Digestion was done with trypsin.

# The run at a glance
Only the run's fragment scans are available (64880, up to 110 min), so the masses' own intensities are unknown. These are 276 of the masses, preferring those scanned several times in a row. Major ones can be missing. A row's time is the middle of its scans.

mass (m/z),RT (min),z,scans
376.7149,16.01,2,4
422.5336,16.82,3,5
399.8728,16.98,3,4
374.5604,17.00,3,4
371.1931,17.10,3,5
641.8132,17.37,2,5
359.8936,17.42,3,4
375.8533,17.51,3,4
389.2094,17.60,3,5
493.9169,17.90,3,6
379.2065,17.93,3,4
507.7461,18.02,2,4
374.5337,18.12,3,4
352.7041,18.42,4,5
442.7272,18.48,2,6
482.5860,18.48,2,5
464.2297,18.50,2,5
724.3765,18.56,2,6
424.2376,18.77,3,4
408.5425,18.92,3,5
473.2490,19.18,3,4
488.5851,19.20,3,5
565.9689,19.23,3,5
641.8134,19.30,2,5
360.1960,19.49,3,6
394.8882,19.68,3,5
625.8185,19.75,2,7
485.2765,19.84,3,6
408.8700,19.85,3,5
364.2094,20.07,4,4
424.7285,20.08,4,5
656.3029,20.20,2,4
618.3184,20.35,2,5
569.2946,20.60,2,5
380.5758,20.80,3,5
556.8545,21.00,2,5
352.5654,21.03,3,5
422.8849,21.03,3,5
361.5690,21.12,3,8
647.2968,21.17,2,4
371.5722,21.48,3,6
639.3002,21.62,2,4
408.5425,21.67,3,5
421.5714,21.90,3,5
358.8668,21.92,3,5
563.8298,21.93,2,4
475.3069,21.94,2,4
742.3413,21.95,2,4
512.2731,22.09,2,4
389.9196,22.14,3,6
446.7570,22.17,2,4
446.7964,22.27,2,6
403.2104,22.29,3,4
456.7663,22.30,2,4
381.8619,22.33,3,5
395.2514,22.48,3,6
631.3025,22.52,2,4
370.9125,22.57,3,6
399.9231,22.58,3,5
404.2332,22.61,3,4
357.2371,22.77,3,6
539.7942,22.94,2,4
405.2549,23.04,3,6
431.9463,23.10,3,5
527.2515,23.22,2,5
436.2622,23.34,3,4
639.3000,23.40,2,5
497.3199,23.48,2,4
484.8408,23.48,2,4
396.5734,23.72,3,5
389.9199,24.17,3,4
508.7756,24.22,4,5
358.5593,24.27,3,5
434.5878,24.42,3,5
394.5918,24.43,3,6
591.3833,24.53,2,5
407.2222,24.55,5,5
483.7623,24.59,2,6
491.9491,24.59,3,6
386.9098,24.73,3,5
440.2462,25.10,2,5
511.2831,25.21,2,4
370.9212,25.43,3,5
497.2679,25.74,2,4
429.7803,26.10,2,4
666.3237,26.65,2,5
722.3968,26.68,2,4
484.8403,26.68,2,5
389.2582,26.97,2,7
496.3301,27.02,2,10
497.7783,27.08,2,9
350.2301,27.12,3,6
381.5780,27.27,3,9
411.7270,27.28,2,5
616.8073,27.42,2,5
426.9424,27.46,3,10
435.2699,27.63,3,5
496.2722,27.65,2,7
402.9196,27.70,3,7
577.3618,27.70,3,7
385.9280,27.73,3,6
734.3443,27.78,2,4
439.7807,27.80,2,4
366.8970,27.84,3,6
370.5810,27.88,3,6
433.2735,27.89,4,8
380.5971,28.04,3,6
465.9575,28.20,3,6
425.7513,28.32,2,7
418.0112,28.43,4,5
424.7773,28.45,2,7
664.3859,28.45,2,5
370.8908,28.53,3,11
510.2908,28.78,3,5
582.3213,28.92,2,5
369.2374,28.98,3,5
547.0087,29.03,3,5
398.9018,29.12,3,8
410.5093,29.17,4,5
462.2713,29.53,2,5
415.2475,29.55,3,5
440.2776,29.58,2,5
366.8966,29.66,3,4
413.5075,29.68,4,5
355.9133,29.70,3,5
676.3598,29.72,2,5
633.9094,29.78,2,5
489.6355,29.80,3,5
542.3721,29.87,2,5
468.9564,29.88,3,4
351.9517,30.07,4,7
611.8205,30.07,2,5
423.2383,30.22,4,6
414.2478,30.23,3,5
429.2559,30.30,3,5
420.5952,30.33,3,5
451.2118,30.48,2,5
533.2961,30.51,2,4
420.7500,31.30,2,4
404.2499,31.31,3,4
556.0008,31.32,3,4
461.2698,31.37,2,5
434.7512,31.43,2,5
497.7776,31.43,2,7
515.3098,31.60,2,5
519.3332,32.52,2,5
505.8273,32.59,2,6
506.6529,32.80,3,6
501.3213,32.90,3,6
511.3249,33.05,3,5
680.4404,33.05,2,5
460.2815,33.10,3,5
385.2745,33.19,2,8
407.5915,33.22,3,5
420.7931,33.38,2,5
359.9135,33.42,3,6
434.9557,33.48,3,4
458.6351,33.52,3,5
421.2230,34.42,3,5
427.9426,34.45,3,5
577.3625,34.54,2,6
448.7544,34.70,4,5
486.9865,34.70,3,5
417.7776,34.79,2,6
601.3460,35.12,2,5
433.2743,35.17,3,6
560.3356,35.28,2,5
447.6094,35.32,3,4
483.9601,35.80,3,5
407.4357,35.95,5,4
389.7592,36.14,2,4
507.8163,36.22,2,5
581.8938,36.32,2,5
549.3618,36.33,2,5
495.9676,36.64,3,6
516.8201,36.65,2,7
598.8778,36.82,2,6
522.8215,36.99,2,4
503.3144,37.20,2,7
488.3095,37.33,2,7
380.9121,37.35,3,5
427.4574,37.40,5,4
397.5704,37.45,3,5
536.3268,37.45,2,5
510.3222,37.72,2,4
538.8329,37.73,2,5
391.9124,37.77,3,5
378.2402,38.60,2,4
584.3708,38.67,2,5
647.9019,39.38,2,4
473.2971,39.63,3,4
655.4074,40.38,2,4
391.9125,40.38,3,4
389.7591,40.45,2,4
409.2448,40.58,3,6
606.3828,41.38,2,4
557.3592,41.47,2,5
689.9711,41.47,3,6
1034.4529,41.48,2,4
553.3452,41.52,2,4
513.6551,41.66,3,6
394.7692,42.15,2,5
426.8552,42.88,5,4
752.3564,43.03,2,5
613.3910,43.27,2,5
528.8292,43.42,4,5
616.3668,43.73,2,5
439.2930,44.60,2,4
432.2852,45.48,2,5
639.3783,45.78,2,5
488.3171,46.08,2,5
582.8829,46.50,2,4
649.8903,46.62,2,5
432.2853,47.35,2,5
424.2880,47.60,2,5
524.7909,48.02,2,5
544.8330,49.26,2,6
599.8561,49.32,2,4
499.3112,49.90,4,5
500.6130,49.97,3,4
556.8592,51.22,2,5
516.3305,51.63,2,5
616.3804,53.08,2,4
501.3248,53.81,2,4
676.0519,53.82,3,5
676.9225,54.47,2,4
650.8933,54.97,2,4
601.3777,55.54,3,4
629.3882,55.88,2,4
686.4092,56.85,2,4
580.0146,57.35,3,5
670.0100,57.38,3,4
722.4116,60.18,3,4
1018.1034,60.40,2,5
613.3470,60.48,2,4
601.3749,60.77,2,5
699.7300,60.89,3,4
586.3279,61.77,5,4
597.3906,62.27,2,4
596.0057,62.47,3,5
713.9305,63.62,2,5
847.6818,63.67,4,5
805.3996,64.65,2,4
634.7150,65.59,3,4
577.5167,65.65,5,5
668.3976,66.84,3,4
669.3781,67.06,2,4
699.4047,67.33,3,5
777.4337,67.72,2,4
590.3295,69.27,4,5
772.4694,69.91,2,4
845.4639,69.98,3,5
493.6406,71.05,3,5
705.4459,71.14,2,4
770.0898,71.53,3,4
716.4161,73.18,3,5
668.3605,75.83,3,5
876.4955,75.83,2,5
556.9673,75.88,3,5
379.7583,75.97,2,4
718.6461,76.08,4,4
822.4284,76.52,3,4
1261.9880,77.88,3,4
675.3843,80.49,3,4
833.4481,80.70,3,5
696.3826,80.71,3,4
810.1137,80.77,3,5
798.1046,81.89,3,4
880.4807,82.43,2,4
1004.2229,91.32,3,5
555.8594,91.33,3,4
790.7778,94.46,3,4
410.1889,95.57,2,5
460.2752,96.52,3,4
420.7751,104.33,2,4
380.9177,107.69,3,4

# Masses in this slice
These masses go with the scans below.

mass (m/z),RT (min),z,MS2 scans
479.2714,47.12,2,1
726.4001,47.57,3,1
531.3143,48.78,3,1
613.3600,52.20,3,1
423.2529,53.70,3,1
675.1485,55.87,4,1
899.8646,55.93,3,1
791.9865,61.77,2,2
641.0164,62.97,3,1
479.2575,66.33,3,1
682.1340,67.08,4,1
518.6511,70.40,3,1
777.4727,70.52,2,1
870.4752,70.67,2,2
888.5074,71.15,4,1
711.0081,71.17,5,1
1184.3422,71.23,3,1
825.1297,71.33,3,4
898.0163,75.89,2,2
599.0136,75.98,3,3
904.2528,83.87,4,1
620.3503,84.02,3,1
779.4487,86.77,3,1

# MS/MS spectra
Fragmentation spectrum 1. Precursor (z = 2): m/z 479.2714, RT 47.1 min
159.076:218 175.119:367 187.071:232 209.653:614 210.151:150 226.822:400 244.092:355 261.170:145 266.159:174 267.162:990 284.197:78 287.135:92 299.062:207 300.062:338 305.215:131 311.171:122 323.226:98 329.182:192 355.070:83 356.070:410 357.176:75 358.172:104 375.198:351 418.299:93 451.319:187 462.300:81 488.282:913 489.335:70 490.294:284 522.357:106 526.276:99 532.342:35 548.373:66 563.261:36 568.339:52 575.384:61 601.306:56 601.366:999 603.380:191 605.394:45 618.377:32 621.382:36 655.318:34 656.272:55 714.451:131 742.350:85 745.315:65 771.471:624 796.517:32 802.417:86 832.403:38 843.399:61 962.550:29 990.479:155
Suggested sequence: GEGLIIAER 0.99
What each peak is:
- a2, 159.076
- y1, 175.119
- b2, 187.071
- b3, 244.092
- internal-GLI, 284.197
- y2-NH3, 287.135
- a4, 329.182
- b4, 357.176
- y3-NH3, 358.172
- y3, 375.198
- y4, 488.282
- y5, 601.366
- y6, 714.451
- y7, 771.471

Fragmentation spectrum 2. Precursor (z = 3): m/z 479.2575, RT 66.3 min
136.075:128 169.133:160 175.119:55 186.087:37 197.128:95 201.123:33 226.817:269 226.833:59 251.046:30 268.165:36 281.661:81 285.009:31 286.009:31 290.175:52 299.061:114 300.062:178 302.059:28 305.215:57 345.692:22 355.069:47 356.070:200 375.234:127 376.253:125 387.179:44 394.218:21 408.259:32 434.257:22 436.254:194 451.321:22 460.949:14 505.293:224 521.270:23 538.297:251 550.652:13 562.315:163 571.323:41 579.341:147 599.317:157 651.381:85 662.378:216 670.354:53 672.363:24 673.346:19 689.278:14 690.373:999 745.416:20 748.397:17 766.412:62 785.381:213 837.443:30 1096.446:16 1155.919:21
Suggested sequence: (tmtpro)-MYADIYTVR 0.99
What each peak is:
- Y immonium, 136.075
- y1, 175.119
- tag ion, 305.215
- y3, 375.234
- a1, 408.259
- b1, 436.254
- y4-NH3, 521.270
- y4, 538.297
- a2, 571.323
- b2, 599.317
- y5, 651.381
- b3, 670.354
- y6-H2O, 748.397
- y6, 766.412
- b4, 785.381
- y7, 837.443

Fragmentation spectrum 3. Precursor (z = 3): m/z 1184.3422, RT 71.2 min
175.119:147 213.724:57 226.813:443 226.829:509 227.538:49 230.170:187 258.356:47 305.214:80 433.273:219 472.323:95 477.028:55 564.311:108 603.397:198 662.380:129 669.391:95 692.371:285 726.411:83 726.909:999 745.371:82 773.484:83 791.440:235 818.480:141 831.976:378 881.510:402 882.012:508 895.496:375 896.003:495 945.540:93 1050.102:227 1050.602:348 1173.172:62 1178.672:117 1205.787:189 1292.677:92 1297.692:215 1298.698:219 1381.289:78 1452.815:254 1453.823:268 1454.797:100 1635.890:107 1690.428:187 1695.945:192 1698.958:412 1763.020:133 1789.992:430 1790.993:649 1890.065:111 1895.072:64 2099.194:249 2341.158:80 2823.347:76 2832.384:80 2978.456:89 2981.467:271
Suggested sequence: (tmtpro)-QMQVGGK(tmtpro)DPLVPEENDK(tmtpro)TTVIALR 0.99
What each peak is:
- y1, 175.119
- tag ion, 305.214
- b1, 433.273
- y4, 472.323
- b2, 564.311
- y8^2+, 603.397
- internal-NDK(tmtpro), 662.380
- b7^2+, 669.391
- b3, 692.371
- b8^2+, 726.909
- y7, 773.484
- b4, 791.440
- b10^2+, 831.976
- b11^2+, 881.510
- b11^2+ 13C, 882.012
- y13^2+, 895.496
- y13^2+ 13C, 896.003
- y16^2+, 1050.102
- y16^2+ 13C, 1050.602
- precursor-NH3^3+, 1178.672
- y8, 1205.787
- b8, 1452.815
- b8 13C, 1453.823
- y13, 1789.992
- y13 13C, 1790.993
- y16, 2099.194

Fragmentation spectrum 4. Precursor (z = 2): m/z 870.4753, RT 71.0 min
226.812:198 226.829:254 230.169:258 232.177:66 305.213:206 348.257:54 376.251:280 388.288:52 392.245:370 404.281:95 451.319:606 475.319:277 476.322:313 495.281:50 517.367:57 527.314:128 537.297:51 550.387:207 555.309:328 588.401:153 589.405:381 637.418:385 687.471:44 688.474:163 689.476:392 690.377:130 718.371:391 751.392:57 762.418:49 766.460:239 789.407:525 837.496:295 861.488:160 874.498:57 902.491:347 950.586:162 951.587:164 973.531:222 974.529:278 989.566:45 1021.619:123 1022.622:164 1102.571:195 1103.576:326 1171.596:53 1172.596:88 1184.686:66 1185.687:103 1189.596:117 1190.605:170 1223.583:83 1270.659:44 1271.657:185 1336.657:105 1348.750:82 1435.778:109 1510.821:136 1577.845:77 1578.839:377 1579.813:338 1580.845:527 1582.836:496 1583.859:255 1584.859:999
Suggested sequence: (tmtpro)-VLSQQEFMQVAR 0.90
What each peak is:
- tag ion, 305.213
- b1, 404.281
- b2, 517.367
- y6, 751.392
- b6, 989.566
- y10, 1223.583
- y11, 1336.657
Another precursor seems to contribute: (tmtpro)-SYYALAESVK(tmtpro)/2 at m/z 869.99, with y1 451.319, y2 550.387, b2 555.309, y3 637.418, b3 718.371, y4 766.460, b4 789.407, y5 837.496, b5 902.491, y6 950.586, b6 973.531, y7 1021.619, b7 1102.571, y8 1184.686

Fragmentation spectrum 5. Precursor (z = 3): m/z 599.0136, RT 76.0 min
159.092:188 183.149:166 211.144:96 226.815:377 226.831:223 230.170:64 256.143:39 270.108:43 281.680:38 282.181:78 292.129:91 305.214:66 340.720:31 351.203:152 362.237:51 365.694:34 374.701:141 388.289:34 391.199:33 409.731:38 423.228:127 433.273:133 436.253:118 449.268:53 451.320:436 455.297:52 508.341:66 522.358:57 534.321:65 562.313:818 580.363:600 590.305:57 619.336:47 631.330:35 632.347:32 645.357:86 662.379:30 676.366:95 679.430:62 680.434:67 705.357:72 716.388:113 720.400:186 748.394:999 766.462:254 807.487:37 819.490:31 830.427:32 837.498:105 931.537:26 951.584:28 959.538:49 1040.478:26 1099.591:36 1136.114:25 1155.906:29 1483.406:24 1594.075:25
Suggested sequence: (tmtpro)-GAEWPLASVEK(tmtpro) 0.99
What each peak is:
- W immonium, 159.092
- internal-PL-CO, 183.149
- internal-PL, 211.144
- y2-H2O^2+, 281.680
- internal-PLA, 282.181
- tag ion, 305.214
- b1, 362.237
- b2, 433.273
- y1, 451.320
- a3, 534.321
- b3, 562.313
- y2, 580.363
- y3, 679.430
- a4, 720.400
- b4, 748.394
- y4, 766.462
- y5-H2O, 819.490
- y5, 837.498

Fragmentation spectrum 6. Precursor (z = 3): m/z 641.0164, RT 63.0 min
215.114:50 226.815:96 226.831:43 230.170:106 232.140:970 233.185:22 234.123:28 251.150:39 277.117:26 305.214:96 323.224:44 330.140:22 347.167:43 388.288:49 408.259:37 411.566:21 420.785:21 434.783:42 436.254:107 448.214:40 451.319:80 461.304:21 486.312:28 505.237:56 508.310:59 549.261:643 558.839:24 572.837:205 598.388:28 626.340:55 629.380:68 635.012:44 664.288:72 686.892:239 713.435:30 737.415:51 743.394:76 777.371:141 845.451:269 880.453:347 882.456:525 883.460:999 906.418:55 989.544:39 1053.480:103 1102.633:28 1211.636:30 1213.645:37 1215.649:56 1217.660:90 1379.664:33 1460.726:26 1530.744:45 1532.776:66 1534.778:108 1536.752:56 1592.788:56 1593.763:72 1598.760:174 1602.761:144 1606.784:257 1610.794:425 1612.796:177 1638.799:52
Suggested sequence: (tmtpro)-MK(tmtpro)FELDTTDGR 0.99
What each peak is:
- y2-NH3, 215.114
- y2, 232.140
- internal-FE, 277.117
- tag ion, 305.214
- y3-NH3, 330.140
- y3, 347.167
- a1, 408.259
- b2^2+, 434.783
- b1, 436.254
- y4, 448.214
- b3^2+, 508.310
- y5, 549.261
- b4^2+, 572.837
- b5^2+, 629.380
- precursor-H2O^3+, 635.012
- y6, 664.288
- b6^2+, 686.892
- b7^2+, 737.415
- y10^2+, 743.394
- y7, 777.371
- b9^2+, 845.451
- y8, 906.418
- y9, 1053.480

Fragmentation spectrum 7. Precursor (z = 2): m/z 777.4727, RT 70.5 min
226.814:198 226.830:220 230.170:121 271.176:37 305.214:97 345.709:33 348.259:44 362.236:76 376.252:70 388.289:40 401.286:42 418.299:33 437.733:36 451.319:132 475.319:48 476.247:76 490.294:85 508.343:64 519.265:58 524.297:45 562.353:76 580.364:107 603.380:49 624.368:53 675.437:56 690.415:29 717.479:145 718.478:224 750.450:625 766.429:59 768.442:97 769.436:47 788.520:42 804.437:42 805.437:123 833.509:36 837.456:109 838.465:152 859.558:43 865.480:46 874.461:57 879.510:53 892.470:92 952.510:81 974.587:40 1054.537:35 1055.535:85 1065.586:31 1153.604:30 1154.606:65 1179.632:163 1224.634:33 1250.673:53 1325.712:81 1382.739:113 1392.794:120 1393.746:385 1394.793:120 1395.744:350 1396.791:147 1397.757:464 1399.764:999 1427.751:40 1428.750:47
Suggested sequence: (tmtpro)-GISILADEK(tmtpro) 0.90
What each peak is:
- tag ion, 305.214
- b1, 362.236
- y1, 451.319
- b2, 475.319
- b3, 562.353
- y2, 580.364
- b4, 675.437
- y4, 766.429
- b5, 788.520
- b6, 859.558
- y5, 879.510
- b7, 974.587
Another precursor seems to contribute: (tmtpro)-ANISDSYVLLR/2 at m/z 777.94, with y3 401.286, b2 490.294, b3 603.380, b4 690.415, y6 750.450, b5 805.437, y7 865.480, b6 892.470, y8 952.510, b7 1055.535, b8 1154.606, y10 1179.632

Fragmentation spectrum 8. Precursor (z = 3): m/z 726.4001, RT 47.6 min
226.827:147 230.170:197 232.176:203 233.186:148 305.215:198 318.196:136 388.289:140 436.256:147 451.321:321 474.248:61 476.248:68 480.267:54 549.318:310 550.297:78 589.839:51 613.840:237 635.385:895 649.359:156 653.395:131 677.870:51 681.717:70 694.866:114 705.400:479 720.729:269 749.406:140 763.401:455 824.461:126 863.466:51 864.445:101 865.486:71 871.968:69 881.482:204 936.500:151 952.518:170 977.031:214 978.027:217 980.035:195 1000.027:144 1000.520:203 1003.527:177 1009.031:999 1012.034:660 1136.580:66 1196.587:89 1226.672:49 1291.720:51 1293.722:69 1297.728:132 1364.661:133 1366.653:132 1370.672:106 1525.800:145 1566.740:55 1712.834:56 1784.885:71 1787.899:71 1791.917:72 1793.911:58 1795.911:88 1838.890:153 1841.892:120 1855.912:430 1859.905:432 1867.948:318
Suggested sequence: none found

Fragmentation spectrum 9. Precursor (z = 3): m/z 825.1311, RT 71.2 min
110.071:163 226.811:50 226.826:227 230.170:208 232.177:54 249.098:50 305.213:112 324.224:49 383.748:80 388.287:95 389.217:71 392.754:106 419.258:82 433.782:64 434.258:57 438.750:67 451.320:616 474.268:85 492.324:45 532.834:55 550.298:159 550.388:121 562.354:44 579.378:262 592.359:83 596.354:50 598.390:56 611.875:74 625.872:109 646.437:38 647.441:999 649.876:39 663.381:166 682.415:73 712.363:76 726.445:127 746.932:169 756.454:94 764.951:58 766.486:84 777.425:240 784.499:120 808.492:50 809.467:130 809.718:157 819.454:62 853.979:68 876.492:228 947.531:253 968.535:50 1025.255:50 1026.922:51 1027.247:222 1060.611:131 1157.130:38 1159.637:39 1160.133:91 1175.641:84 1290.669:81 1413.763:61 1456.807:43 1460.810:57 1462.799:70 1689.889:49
Suggested sequence: unidentified

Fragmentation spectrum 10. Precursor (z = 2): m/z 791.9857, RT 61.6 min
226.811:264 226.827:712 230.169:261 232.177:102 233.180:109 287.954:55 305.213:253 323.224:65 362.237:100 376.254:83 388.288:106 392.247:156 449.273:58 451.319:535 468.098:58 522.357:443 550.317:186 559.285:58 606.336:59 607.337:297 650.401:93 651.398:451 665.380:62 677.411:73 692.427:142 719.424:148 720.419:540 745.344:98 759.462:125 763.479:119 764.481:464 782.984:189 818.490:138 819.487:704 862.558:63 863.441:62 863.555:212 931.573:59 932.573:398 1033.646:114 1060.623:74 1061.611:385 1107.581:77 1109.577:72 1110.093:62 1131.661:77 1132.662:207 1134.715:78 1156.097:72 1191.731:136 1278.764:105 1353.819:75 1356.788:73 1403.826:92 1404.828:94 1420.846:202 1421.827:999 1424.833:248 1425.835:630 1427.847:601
Suggested sequence: (tmtpro)-SGTGLVIEAK(tmtpro) 0.50; alternatively (tmtpro)-SGTGIVIEAK(tmtpro) 0.50
These differ only by I and L, which have the same mass.
What each peak is, assuming the first:
- tag ion, 305.213
- b1, 392.247
- b2, 449.273
- y1, 451.319
- y2, 522.357
- b3, 550.317
- b4, 607.337
- y3, 651.398
- a5, 692.427
- b5, 720.419
- y4, 764.481
- precursor-H2O^2+, 782.984
- b6, 819.487
- y5, 863.555
- b7, 932.573
- y7, 1033.646
- b8, 1061.611
- b9, 1132.662
- y8, 1134.715
- y9, 1191.731

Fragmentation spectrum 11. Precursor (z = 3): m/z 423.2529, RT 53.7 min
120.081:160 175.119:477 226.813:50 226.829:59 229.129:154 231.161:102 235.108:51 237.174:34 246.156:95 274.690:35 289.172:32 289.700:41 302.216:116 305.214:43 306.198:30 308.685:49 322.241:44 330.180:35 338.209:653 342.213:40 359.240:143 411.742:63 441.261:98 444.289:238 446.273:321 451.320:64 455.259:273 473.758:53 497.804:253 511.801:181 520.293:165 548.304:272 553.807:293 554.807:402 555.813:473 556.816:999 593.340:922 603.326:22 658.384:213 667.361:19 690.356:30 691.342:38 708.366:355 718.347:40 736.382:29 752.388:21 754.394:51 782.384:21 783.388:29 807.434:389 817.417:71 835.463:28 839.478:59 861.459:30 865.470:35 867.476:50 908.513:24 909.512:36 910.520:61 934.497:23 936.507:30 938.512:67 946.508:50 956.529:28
Suggested sequence: (tmtpro)-RVDFSLAR 0.99
What each peak is:
- F immonium, 120.081
- y1, 175.119
- y2-NH3, 229.129
- b1^2+, 231.161
- internal-FS, 235.108
- y2, 246.156
- tag ion, 305.214
- b3^2+, 338.209
- y3-NH3, 342.213
- y3, 359.240
- b4^2+, 411.742
- y4, 446.273
- b5^2+, 455.259
- b6^2+, 511.801
- y5, 593.340
- b3-NH3, 658.384
- y6-H2O, 690.356
- y6-NH3, 691.342
- y6, 708.366
- y7, 807.434
- b5, 909.512

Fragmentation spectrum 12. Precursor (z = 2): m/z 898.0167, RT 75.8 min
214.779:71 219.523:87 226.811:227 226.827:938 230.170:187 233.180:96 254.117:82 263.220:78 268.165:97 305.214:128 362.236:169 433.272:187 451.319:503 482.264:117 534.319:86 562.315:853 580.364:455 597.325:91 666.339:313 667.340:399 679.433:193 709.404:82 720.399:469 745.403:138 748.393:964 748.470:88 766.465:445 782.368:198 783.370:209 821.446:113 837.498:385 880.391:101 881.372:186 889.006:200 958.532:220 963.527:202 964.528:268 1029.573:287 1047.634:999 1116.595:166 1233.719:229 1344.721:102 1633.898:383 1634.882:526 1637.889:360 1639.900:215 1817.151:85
Same neutral mass as scan 5, in a different charge state and at about the same time. Shared peaks include that scan's b2, b3, b4, y1, y2, y3, y4 and y5.
Suggested sequence: (tmtpro)-GAEWPLASVEK(tmtpro) 0.99
What each peak is:
- tag ion, 305.214
- b1, 362.236
- b2, 433.272
- y1, 451.319
- a3, 534.319
- b3, 562.315
- y2, 580.364
- internal-PLASVE, 597.325
- y3, 679.433
- a4, 720.399
- b4, 748.393
- y4, 766.465
- y5, 837.498
- precursor-H2O^2+, 889.006
- b6, 958.532
- b7, 1029.573
- y7, 1047.634
- b8, 1116.595
- y8, 1233.719
- b10, 1344.721

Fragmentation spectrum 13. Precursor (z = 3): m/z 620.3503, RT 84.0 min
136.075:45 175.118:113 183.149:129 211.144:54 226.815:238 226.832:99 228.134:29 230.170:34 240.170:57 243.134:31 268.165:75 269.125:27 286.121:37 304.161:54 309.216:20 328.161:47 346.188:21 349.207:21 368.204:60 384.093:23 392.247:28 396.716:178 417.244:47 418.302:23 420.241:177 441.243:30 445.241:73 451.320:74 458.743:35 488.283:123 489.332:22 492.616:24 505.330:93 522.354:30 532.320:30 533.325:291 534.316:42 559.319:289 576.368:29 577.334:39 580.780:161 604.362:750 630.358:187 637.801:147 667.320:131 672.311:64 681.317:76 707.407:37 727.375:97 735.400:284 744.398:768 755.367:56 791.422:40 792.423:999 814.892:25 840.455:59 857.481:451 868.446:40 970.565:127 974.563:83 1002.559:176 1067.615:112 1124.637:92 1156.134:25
Suggested sequence: (tmtpro)-DIAMGPLINAAALER 0.99
What each peak is:
- y1, 175.118
- internal-PL-CO, 183.149
- internal-PL, 211.144
- internal-IN, 228.134
- internal-LE, 243.134
- internal-GPL, 268.165
- internal-MGP, 286.121
- y2, 304.161
- internal-NAAA, 328.161
- a1, 392.247
- y3, 417.244
- b1, 420.241
- y4, 488.283
- a2, 505.330
- b2, 533.325
- y10^2+, 534.316
- y5, 559.319
- a3, 576.368
- b3, 604.362
- y6, 630.358
- a4, 707.407
- y7-NH3, 727.375
- b4, 735.400
- y7, 744.398
- b5, 792.423
- y8-NH3, 840.455
- y8, 857.481
- y9, 970.565
- a7, 974.563
- b7, 1002.559
- y10, 1067.615
- y11, 1124.637

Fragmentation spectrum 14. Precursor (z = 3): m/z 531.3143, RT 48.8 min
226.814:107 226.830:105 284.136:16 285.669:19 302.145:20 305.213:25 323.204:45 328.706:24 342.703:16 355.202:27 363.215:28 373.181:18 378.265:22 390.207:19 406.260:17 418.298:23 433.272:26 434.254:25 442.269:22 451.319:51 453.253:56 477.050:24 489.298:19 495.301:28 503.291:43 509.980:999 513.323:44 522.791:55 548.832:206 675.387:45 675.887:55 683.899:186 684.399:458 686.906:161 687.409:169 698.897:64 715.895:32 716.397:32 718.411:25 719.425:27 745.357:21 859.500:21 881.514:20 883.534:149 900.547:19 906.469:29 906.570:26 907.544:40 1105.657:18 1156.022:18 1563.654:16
Suggested sequence: (tmtpro)-TM(ox)RPVAILAGSR 0.90
What each peak is:
- y3-NH3, 302.145
- tag ion, 305.213
- b3^2+, 355.202
- y4-NH3, 373.181
- a1, 378.265
- y4, 390.207
- b1, 406.260
- y9^2+, 442.269
- b2-CH4SO, 489.298
- y5, 503.291
- precursor-CH4SO^3+, 509.980
- y7, 687.409
- y9, 883.534

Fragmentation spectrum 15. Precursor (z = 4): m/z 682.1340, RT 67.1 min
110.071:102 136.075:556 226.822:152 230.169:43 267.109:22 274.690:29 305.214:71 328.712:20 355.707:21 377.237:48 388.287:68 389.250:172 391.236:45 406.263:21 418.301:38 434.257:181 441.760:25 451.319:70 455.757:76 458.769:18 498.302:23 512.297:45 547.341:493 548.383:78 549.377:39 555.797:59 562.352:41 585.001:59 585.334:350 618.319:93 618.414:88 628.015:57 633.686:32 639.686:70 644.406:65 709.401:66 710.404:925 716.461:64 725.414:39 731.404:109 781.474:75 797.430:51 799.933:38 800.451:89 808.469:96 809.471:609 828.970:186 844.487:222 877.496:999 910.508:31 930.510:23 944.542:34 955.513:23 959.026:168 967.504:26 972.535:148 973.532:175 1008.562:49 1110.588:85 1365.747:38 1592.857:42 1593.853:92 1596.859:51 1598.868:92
Suggested sequence: (tmtpro)-ELYVYPGGK(tmtpro)HELINDTIR 0.99
What each peak is:
- H immonium, 110.071
- Y immonium, 136.075
- internal-HE, 267.109
- tag ion, 305.214
- y3, 389.250
- a1, 406.263
- b1, 434.257
- b2, 547.341
- y9^2+, 555.797
- b10^3+, 585.001
- y13^3+, 585.334
- y5, 618.319
- b11^3+, 628.015
- y14^3+, 639.686
- internal-PGGK(tmtpro), 644.406
- b3, 710.404
- y6, 731.404
- a4, 781.474
- b9^2+, 808.469
- b4, 809.471
- y12^2+, 828.970
- y7, 844.487
- y13^2+, 877.496
- internal-PGGK(tmtpro)HE, 910.508
- a5, 944.542
- y8-H2O, 955.513
- y14^2+, 959.026
- b5, 972.535
- y8, 973.532
- y15^2+, 1008.562
- y9, 1110.588

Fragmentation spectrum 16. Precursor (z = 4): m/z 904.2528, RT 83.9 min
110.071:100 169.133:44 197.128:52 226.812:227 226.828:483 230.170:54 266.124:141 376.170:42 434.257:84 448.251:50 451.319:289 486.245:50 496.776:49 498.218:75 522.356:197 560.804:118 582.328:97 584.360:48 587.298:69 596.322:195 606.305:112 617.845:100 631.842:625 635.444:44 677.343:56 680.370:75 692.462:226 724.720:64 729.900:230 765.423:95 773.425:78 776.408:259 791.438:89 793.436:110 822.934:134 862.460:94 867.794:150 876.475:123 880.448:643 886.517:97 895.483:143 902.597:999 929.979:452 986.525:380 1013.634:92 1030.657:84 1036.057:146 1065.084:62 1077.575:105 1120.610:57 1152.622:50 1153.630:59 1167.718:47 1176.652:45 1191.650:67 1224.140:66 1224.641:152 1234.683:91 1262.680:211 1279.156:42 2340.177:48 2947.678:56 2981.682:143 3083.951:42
Suggested sequence: (tmtpro)-GRDVYPQAAPVADDVLVTFQHQPIGLAK(tmtpro) 0.99
What each peak is:
- H immonium, 110.071
- internal-PV-CO, 169.133
- internal-PV, 197.128
- internal-QH, 266.124
- b5^2+, 448.251
- y1, 451.319
- b6^2+, 496.776
- internal-PVADD, 498.218
- y2, 522.356
- b7^2+, 560.804
- y8^2+, 584.360
- b8^2+, 596.322
- b9^2+, 631.842
- y3, 635.444
- b10^2+, 680.370
- y4, 692.462
- b11^2+, 729.900
- b12^2+, 765.423
- b13^2+, 822.934
- b14^2+, 880.448
- y6, 902.597
- b15^2+, 929.979
- b16^2+, 986.525
- y7-NH3, 1013.634
- y7, 1030.657
- b17^2+, 1036.057
- b18-H2O^2+, 1077.575
- b7, 1120.610
- y8, 1167.718
- b8, 1191.650
- b20^2+, 1224.140
- b20^2+ 13C, 1224.641
- a9, 1234.683
- b9, 1262.680

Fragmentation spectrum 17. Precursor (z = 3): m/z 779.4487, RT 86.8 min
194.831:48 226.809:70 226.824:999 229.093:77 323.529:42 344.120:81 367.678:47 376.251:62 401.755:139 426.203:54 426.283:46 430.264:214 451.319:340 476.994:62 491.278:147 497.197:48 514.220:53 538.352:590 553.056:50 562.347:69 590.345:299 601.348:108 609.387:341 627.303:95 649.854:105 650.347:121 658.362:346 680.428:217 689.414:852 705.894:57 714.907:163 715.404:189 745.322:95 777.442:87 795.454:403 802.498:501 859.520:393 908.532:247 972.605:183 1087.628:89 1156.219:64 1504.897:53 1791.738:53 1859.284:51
Suggested sequence: (tmtpro)-ADVVLGLDNNLLDAASK(tmtpro) 0.99
What each peak is:
- internal-NN, 229.093
- internal-DNN, 344.120
- b1, 376.251
- y1, 451.319
- b2, 491.278
- y2, 538.352
- a3, 562.347
- b3, 590.345
- y3, 609.387
- y4, 680.428
- b4, 689.414
- y5-H2O, 777.442
- y5, 795.454
- b5, 802.498
- b6, 859.520
- y6, 908.532
- b7, 972.605
- b8, 1087.628

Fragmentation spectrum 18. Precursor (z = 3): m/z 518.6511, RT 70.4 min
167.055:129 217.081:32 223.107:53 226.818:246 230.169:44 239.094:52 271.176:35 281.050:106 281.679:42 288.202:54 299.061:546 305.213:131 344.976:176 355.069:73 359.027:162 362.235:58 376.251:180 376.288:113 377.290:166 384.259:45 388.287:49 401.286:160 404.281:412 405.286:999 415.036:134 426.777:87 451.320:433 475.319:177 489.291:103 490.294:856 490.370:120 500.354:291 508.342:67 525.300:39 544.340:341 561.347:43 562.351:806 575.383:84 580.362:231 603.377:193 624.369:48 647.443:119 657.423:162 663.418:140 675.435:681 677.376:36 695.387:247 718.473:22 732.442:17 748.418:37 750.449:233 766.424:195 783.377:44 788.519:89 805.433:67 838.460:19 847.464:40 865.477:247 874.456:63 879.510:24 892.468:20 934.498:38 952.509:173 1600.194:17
The same neutral mass as scan 7, at another charge and at about the same time. Recurring here: scan 7's b2, b3, b4, b5, y1, y2, y4 and y5.
Suggested sequence: (tmtpro)-GISILADEK(tmtpro) 0.99
What each peak is:
- y2-H2O^2+, 281.679
- tag ion, 305.213
- b1, 362.235
- y1, 451.320
- b2, 475.319
- b3-H2O, 544.340
- b3, 562.351
- y2, 580.362
- a4, 647.443
- b4-H2O, 657.423
- b4, 675.435
- y3-H2O, 677.376
- y3, 695.387
- y4-H2O, 748.418
- y4, 766.424
- b5, 788.519
- y5, 879.510
Another precursor seems to contribute: (tmtpro)-ANISDSYVLLR/3 at m/z 518.97, with y2 288.202, y3 401.286, b2 490.294, y4 500.354, b3 603.377, y5 663.418, y6 750.449, b5 805.433, y7 865.477, b6 892.468, y8 952.509

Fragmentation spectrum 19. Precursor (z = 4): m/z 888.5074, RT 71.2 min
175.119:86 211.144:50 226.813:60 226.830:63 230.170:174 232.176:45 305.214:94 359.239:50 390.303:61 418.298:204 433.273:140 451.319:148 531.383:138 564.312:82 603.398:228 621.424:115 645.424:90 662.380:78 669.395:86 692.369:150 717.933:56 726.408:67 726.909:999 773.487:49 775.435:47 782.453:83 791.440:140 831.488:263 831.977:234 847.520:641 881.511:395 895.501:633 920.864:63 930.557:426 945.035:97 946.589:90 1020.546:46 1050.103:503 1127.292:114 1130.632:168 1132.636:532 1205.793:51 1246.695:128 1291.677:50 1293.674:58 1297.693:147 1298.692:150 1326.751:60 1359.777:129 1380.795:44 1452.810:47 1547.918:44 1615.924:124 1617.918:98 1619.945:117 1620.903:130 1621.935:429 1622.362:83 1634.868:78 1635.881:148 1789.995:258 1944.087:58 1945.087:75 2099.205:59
The same neutral mass as scan 3, in a different charge state and at about the same time. The peaks in common include scan 3's y1, y7, y8, y8^2+, y13, y13^2+, y16 and y16^2+.
Suggested sequence: (tmtpro)-QMQVGGK(tmtpro)DPLVPEENDK(tmtpro)TTVIALR 0.99
What each peak is:
- y1, 175.119
- internal-PL, 211.144
- tag ion, 305.214
- y3, 359.239
- b1, 433.273
- b2, 564.312
- y8^2+, 603.398
- internal-NDK(tmtpro), 662.380
- b7^2+, 669.395
- b3, 692.369
- y10^2+, 717.933
- b8^2+, 726.909
- y7, 773.487
- b9^2+, 775.435
- y11^2+, 782.453
- b4, 791.440
- b10^2+, 831.977
- b11^2+, 881.511
- y13^2+, 895.501
- y20^3+, 920.864
- y14^2+, 945.035
- y16^2+, 1050.103
- y8, 1205.793
- y20^2+, 1380.795
- b8, 1452.810
- y13, 1789.995
- y16, 2099.205
Another precursor seems to contribute: (tmtpro)-IINGEVPEGLK(tmtpro)/2 at m/z 889.04, with y1 451.319, b2 531.383, y3 621.424, b3 645.424, b5 831.488, y5 847.520, b6 930.557, y6 946.589, y9 1246.695, b10 1326.751, y10 1359.777

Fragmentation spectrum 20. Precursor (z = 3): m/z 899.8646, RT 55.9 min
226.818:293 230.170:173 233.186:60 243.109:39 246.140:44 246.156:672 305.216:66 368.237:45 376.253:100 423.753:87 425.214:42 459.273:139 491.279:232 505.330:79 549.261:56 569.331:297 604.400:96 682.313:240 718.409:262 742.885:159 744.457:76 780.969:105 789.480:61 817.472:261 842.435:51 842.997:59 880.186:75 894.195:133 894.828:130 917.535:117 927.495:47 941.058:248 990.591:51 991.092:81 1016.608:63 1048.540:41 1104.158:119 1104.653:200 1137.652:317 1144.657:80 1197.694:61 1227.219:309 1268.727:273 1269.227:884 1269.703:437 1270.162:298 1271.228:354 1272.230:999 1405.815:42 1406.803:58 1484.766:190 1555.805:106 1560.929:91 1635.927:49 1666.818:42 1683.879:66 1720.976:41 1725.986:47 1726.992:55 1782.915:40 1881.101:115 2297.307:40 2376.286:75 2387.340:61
Suggested sequence: (tmtpro)-ADLNVPVK(tmtpro)DGK(tmtpro)VTSDAR 0.99
What each peak is:
- y2, 246.156
- tag ion, 305.216
- b1, 376.253
- b2, 491.279
- y5, 549.261
- y8^2+, 569.331
- b4, 718.409
- internal-PVK(tmtpro)D, 744.457
- b9^2+, 780.969
- a5, 789.480
- b5, 817.472
- y10^2+, 842.997
- precursor-NH3^3+, 894.195
- y12^2+, 941.058
- y13^2+, 990.591
- y13^2+ 13C, 991.092
- y15^2+, 1104.158
- y15^2+ 13C, 1104.653
- y8, 1137.652
- b9, 1560.929
- y12, 1881.101
Another precursor seems to contribute: (tmtpro)-SLVNQAVQAPSK(tmtpro)ADQESYR/3 at m/z 900.49, with y3 425.214, b2 505.330, b3 604.400, y5 682.313, b6 917.535, b7 1016.608, y10 1484.766, y11 1555.805

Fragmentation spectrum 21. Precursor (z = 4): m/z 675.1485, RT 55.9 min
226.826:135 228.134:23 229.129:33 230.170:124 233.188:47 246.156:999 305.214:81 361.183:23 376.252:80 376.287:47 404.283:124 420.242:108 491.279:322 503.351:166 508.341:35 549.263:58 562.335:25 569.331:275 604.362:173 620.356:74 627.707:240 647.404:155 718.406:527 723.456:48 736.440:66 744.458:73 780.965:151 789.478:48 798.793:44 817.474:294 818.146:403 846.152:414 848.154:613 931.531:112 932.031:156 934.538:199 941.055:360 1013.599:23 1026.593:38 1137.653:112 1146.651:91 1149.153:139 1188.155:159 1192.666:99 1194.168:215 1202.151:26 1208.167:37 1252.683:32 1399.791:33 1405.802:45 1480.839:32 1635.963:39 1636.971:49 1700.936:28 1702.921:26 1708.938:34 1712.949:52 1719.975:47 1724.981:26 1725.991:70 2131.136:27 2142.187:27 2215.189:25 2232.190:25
The same neutral mass as scan 20, in a different charge state and at about the same time. Shared peaks include scan 20's b4, b5, b9^2+, y2, y5, y8, y8^2+ and y12^2+.
Suggested sequence: (tmtpro)-ADLNVPVK(tmtpro)DGK(tmtpro)VTSDAR 0.99
What each peak is:
- internal-LN, 228.134
- y2-NH3, 229.129
- y2, 246.156
- tag ion, 305.214
- y3, 361.183
- b1, 376.252
- b2, 491.279
- y5, 549.263
- y10^3+, 562.335
- y8^2+, 569.331
- b3, 604.362
- y12^3+, 627.707
- internal-VK(tmtpro)D, 647.404
- b4, 718.406
- b8^2+, 723.456
- y15^3+, 736.440
- internal-PVK(tmtpro)D, 744.458
- b9^2+, 780.965
- a5, 789.478
- b5, 817.474
- b15^3+, 818.146
- y12^2+, 941.055
- b7, 1013.599
- y8, 1137.653
- y9, 1252.683

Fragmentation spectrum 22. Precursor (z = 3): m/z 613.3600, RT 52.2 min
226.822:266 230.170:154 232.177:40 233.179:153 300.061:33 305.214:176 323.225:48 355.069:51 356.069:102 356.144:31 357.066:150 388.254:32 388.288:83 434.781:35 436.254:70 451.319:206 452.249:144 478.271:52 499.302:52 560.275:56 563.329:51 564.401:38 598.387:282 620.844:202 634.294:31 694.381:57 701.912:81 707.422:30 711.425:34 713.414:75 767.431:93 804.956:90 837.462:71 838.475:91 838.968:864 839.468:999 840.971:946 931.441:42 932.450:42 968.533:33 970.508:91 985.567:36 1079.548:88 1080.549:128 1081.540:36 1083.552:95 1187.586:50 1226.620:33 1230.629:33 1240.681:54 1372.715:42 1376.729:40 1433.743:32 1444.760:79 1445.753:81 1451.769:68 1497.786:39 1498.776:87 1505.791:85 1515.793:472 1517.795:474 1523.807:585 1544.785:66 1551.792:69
Suggested sequence: (tmtpro)-MK(tmtpro)EQDFK(tmtpro) 0.85
What each peak is:
- tag ion, 305.214
- b2^2+, 434.781
- b1, 436.254
- y1, 451.319
- b3^2+, 499.302
- b4^2+, 563.329
- y2, 598.387
- b5^2+, 620.844
- b6^2+, 694.381
- y6^2+, 701.912
- y3, 713.414
- y5, 970.508
- b5, 1240.681

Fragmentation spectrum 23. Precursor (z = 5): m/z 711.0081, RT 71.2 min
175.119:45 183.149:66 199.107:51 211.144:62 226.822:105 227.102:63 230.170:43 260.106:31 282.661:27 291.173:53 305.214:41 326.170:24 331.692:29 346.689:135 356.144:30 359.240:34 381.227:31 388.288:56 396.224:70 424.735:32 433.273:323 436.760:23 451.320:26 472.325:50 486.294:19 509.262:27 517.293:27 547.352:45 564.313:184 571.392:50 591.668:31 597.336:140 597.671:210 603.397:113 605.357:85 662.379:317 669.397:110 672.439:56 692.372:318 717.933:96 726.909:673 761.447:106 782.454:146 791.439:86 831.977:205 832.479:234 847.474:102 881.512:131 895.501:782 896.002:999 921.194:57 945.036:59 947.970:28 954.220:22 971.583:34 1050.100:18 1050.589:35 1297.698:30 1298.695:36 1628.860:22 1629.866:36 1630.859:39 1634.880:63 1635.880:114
Same neutral mass as scan 3, at another charge and at about the same time. The peaks in common include scan 3's b8^2+, b10^2+, b11^2+, y1, y4, y8^2+, y13^2+ and y16^2+.
Suggested sequence: (tmtpro)-QMQVGGK(tmtpro)DPLVPEENDK(tmtpro)TTVIALR 0.99
What each peak is:
- y1, 175.119
- internal-PL-CO, 183.149
- internal-PE-CO, 199.107
- internal-PL, 211.144
- internal-PE, 227.102
- internal-MQ, 260.106
- tag ion, 305.214
- internal-DPL, 326.170
- internal-PEE, 356.144
- y3, 359.240
- b1, 433.273
- y4, 472.325
- internal-GGK(tmtpro), 547.352
- b2, 564.313
- y5, 571.392
- y13^3+, 597.336
- y13^3+ 13C, 597.671
- y8^2+, 603.397
- internal-GK(tmtpro)D, 605.357
- internal-NDK(tmtpro), 662.379
- b7^2+, 669.397
- y6, 672.439
- b3, 692.372
- y10^2+, 717.933
- b8^2+, 726.909
- y11^2+, 782.454
- b4, 791.439
- b10^2+, 831.977
- b10^2+ 13C, 832.479
- b11^2+, 881.512
- y13^2+, 895.501
- y13^2+ 13C, 896.002
- y14^2+, 945.036
- y16^2+, 1050.100

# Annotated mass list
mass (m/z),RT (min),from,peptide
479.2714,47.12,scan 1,GEGLIIAER
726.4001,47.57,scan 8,unknown
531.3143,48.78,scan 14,(tmtpro)-TM(ox)RPVAILAGSR
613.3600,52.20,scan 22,(tmtpro)-MK(tmtpro)EQDFK(tmtpro)
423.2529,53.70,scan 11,(tmtpro)-RVDFSLAR
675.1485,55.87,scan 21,(tmtpro)-ADLNVPVK(tmtpro)DGK(tmtpro)VTSDAR
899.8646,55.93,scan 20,(tmtpro)-ADLNVPVK(tmtpro)DGK(tmtpro)VTSDAR
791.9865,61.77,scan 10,(tmtpro)-SGTGLVIEAK(tmtpro) (I or L uncertain)
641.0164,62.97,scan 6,(tmtpro)-MK(tmtpro)FELDTTDGR
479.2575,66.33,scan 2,(tmtpro)-MYADIYTVR
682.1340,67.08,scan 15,(tmtpro)-ELYVYPGGK(tmtpro)HELINDTIR
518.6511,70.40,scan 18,(tmtpro)-GISILADEK(tmtpro)
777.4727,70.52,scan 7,(tmtpro)-GISILADEK(tmtpro)
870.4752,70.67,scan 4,(tmtpro)-VLSQQEFMQVAR
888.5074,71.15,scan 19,(tmtpro)-QMQVGGK(tmtpro)DPLVPEENDK(tmtpro)TTVIALR
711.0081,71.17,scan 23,(tmtpro)-QMQVGGK(tmtpro)DPLVPEENDK(tmtpro)TTVIALR
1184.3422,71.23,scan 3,(tmtpro)-QMQVGGK(tmtpro)DPLVPEENDK(tmtpro)TTVIALR
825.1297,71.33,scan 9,unknown
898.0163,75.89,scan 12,(tmtpro)-GAEWPLASVEK(tmtpro)
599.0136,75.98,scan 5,(tmtpro)-GAEWPLASVEK(tmtpro)
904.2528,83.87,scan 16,(tmtpro)-GRDVYPQAAPVADDVLVTFQHQPIGLAK(tmtpro)
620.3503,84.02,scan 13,(tmtpro)-DIAMGPLINAAALER
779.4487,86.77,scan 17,(tmtpro)-ADVVLGLDNNLLDAASK(tmtpro)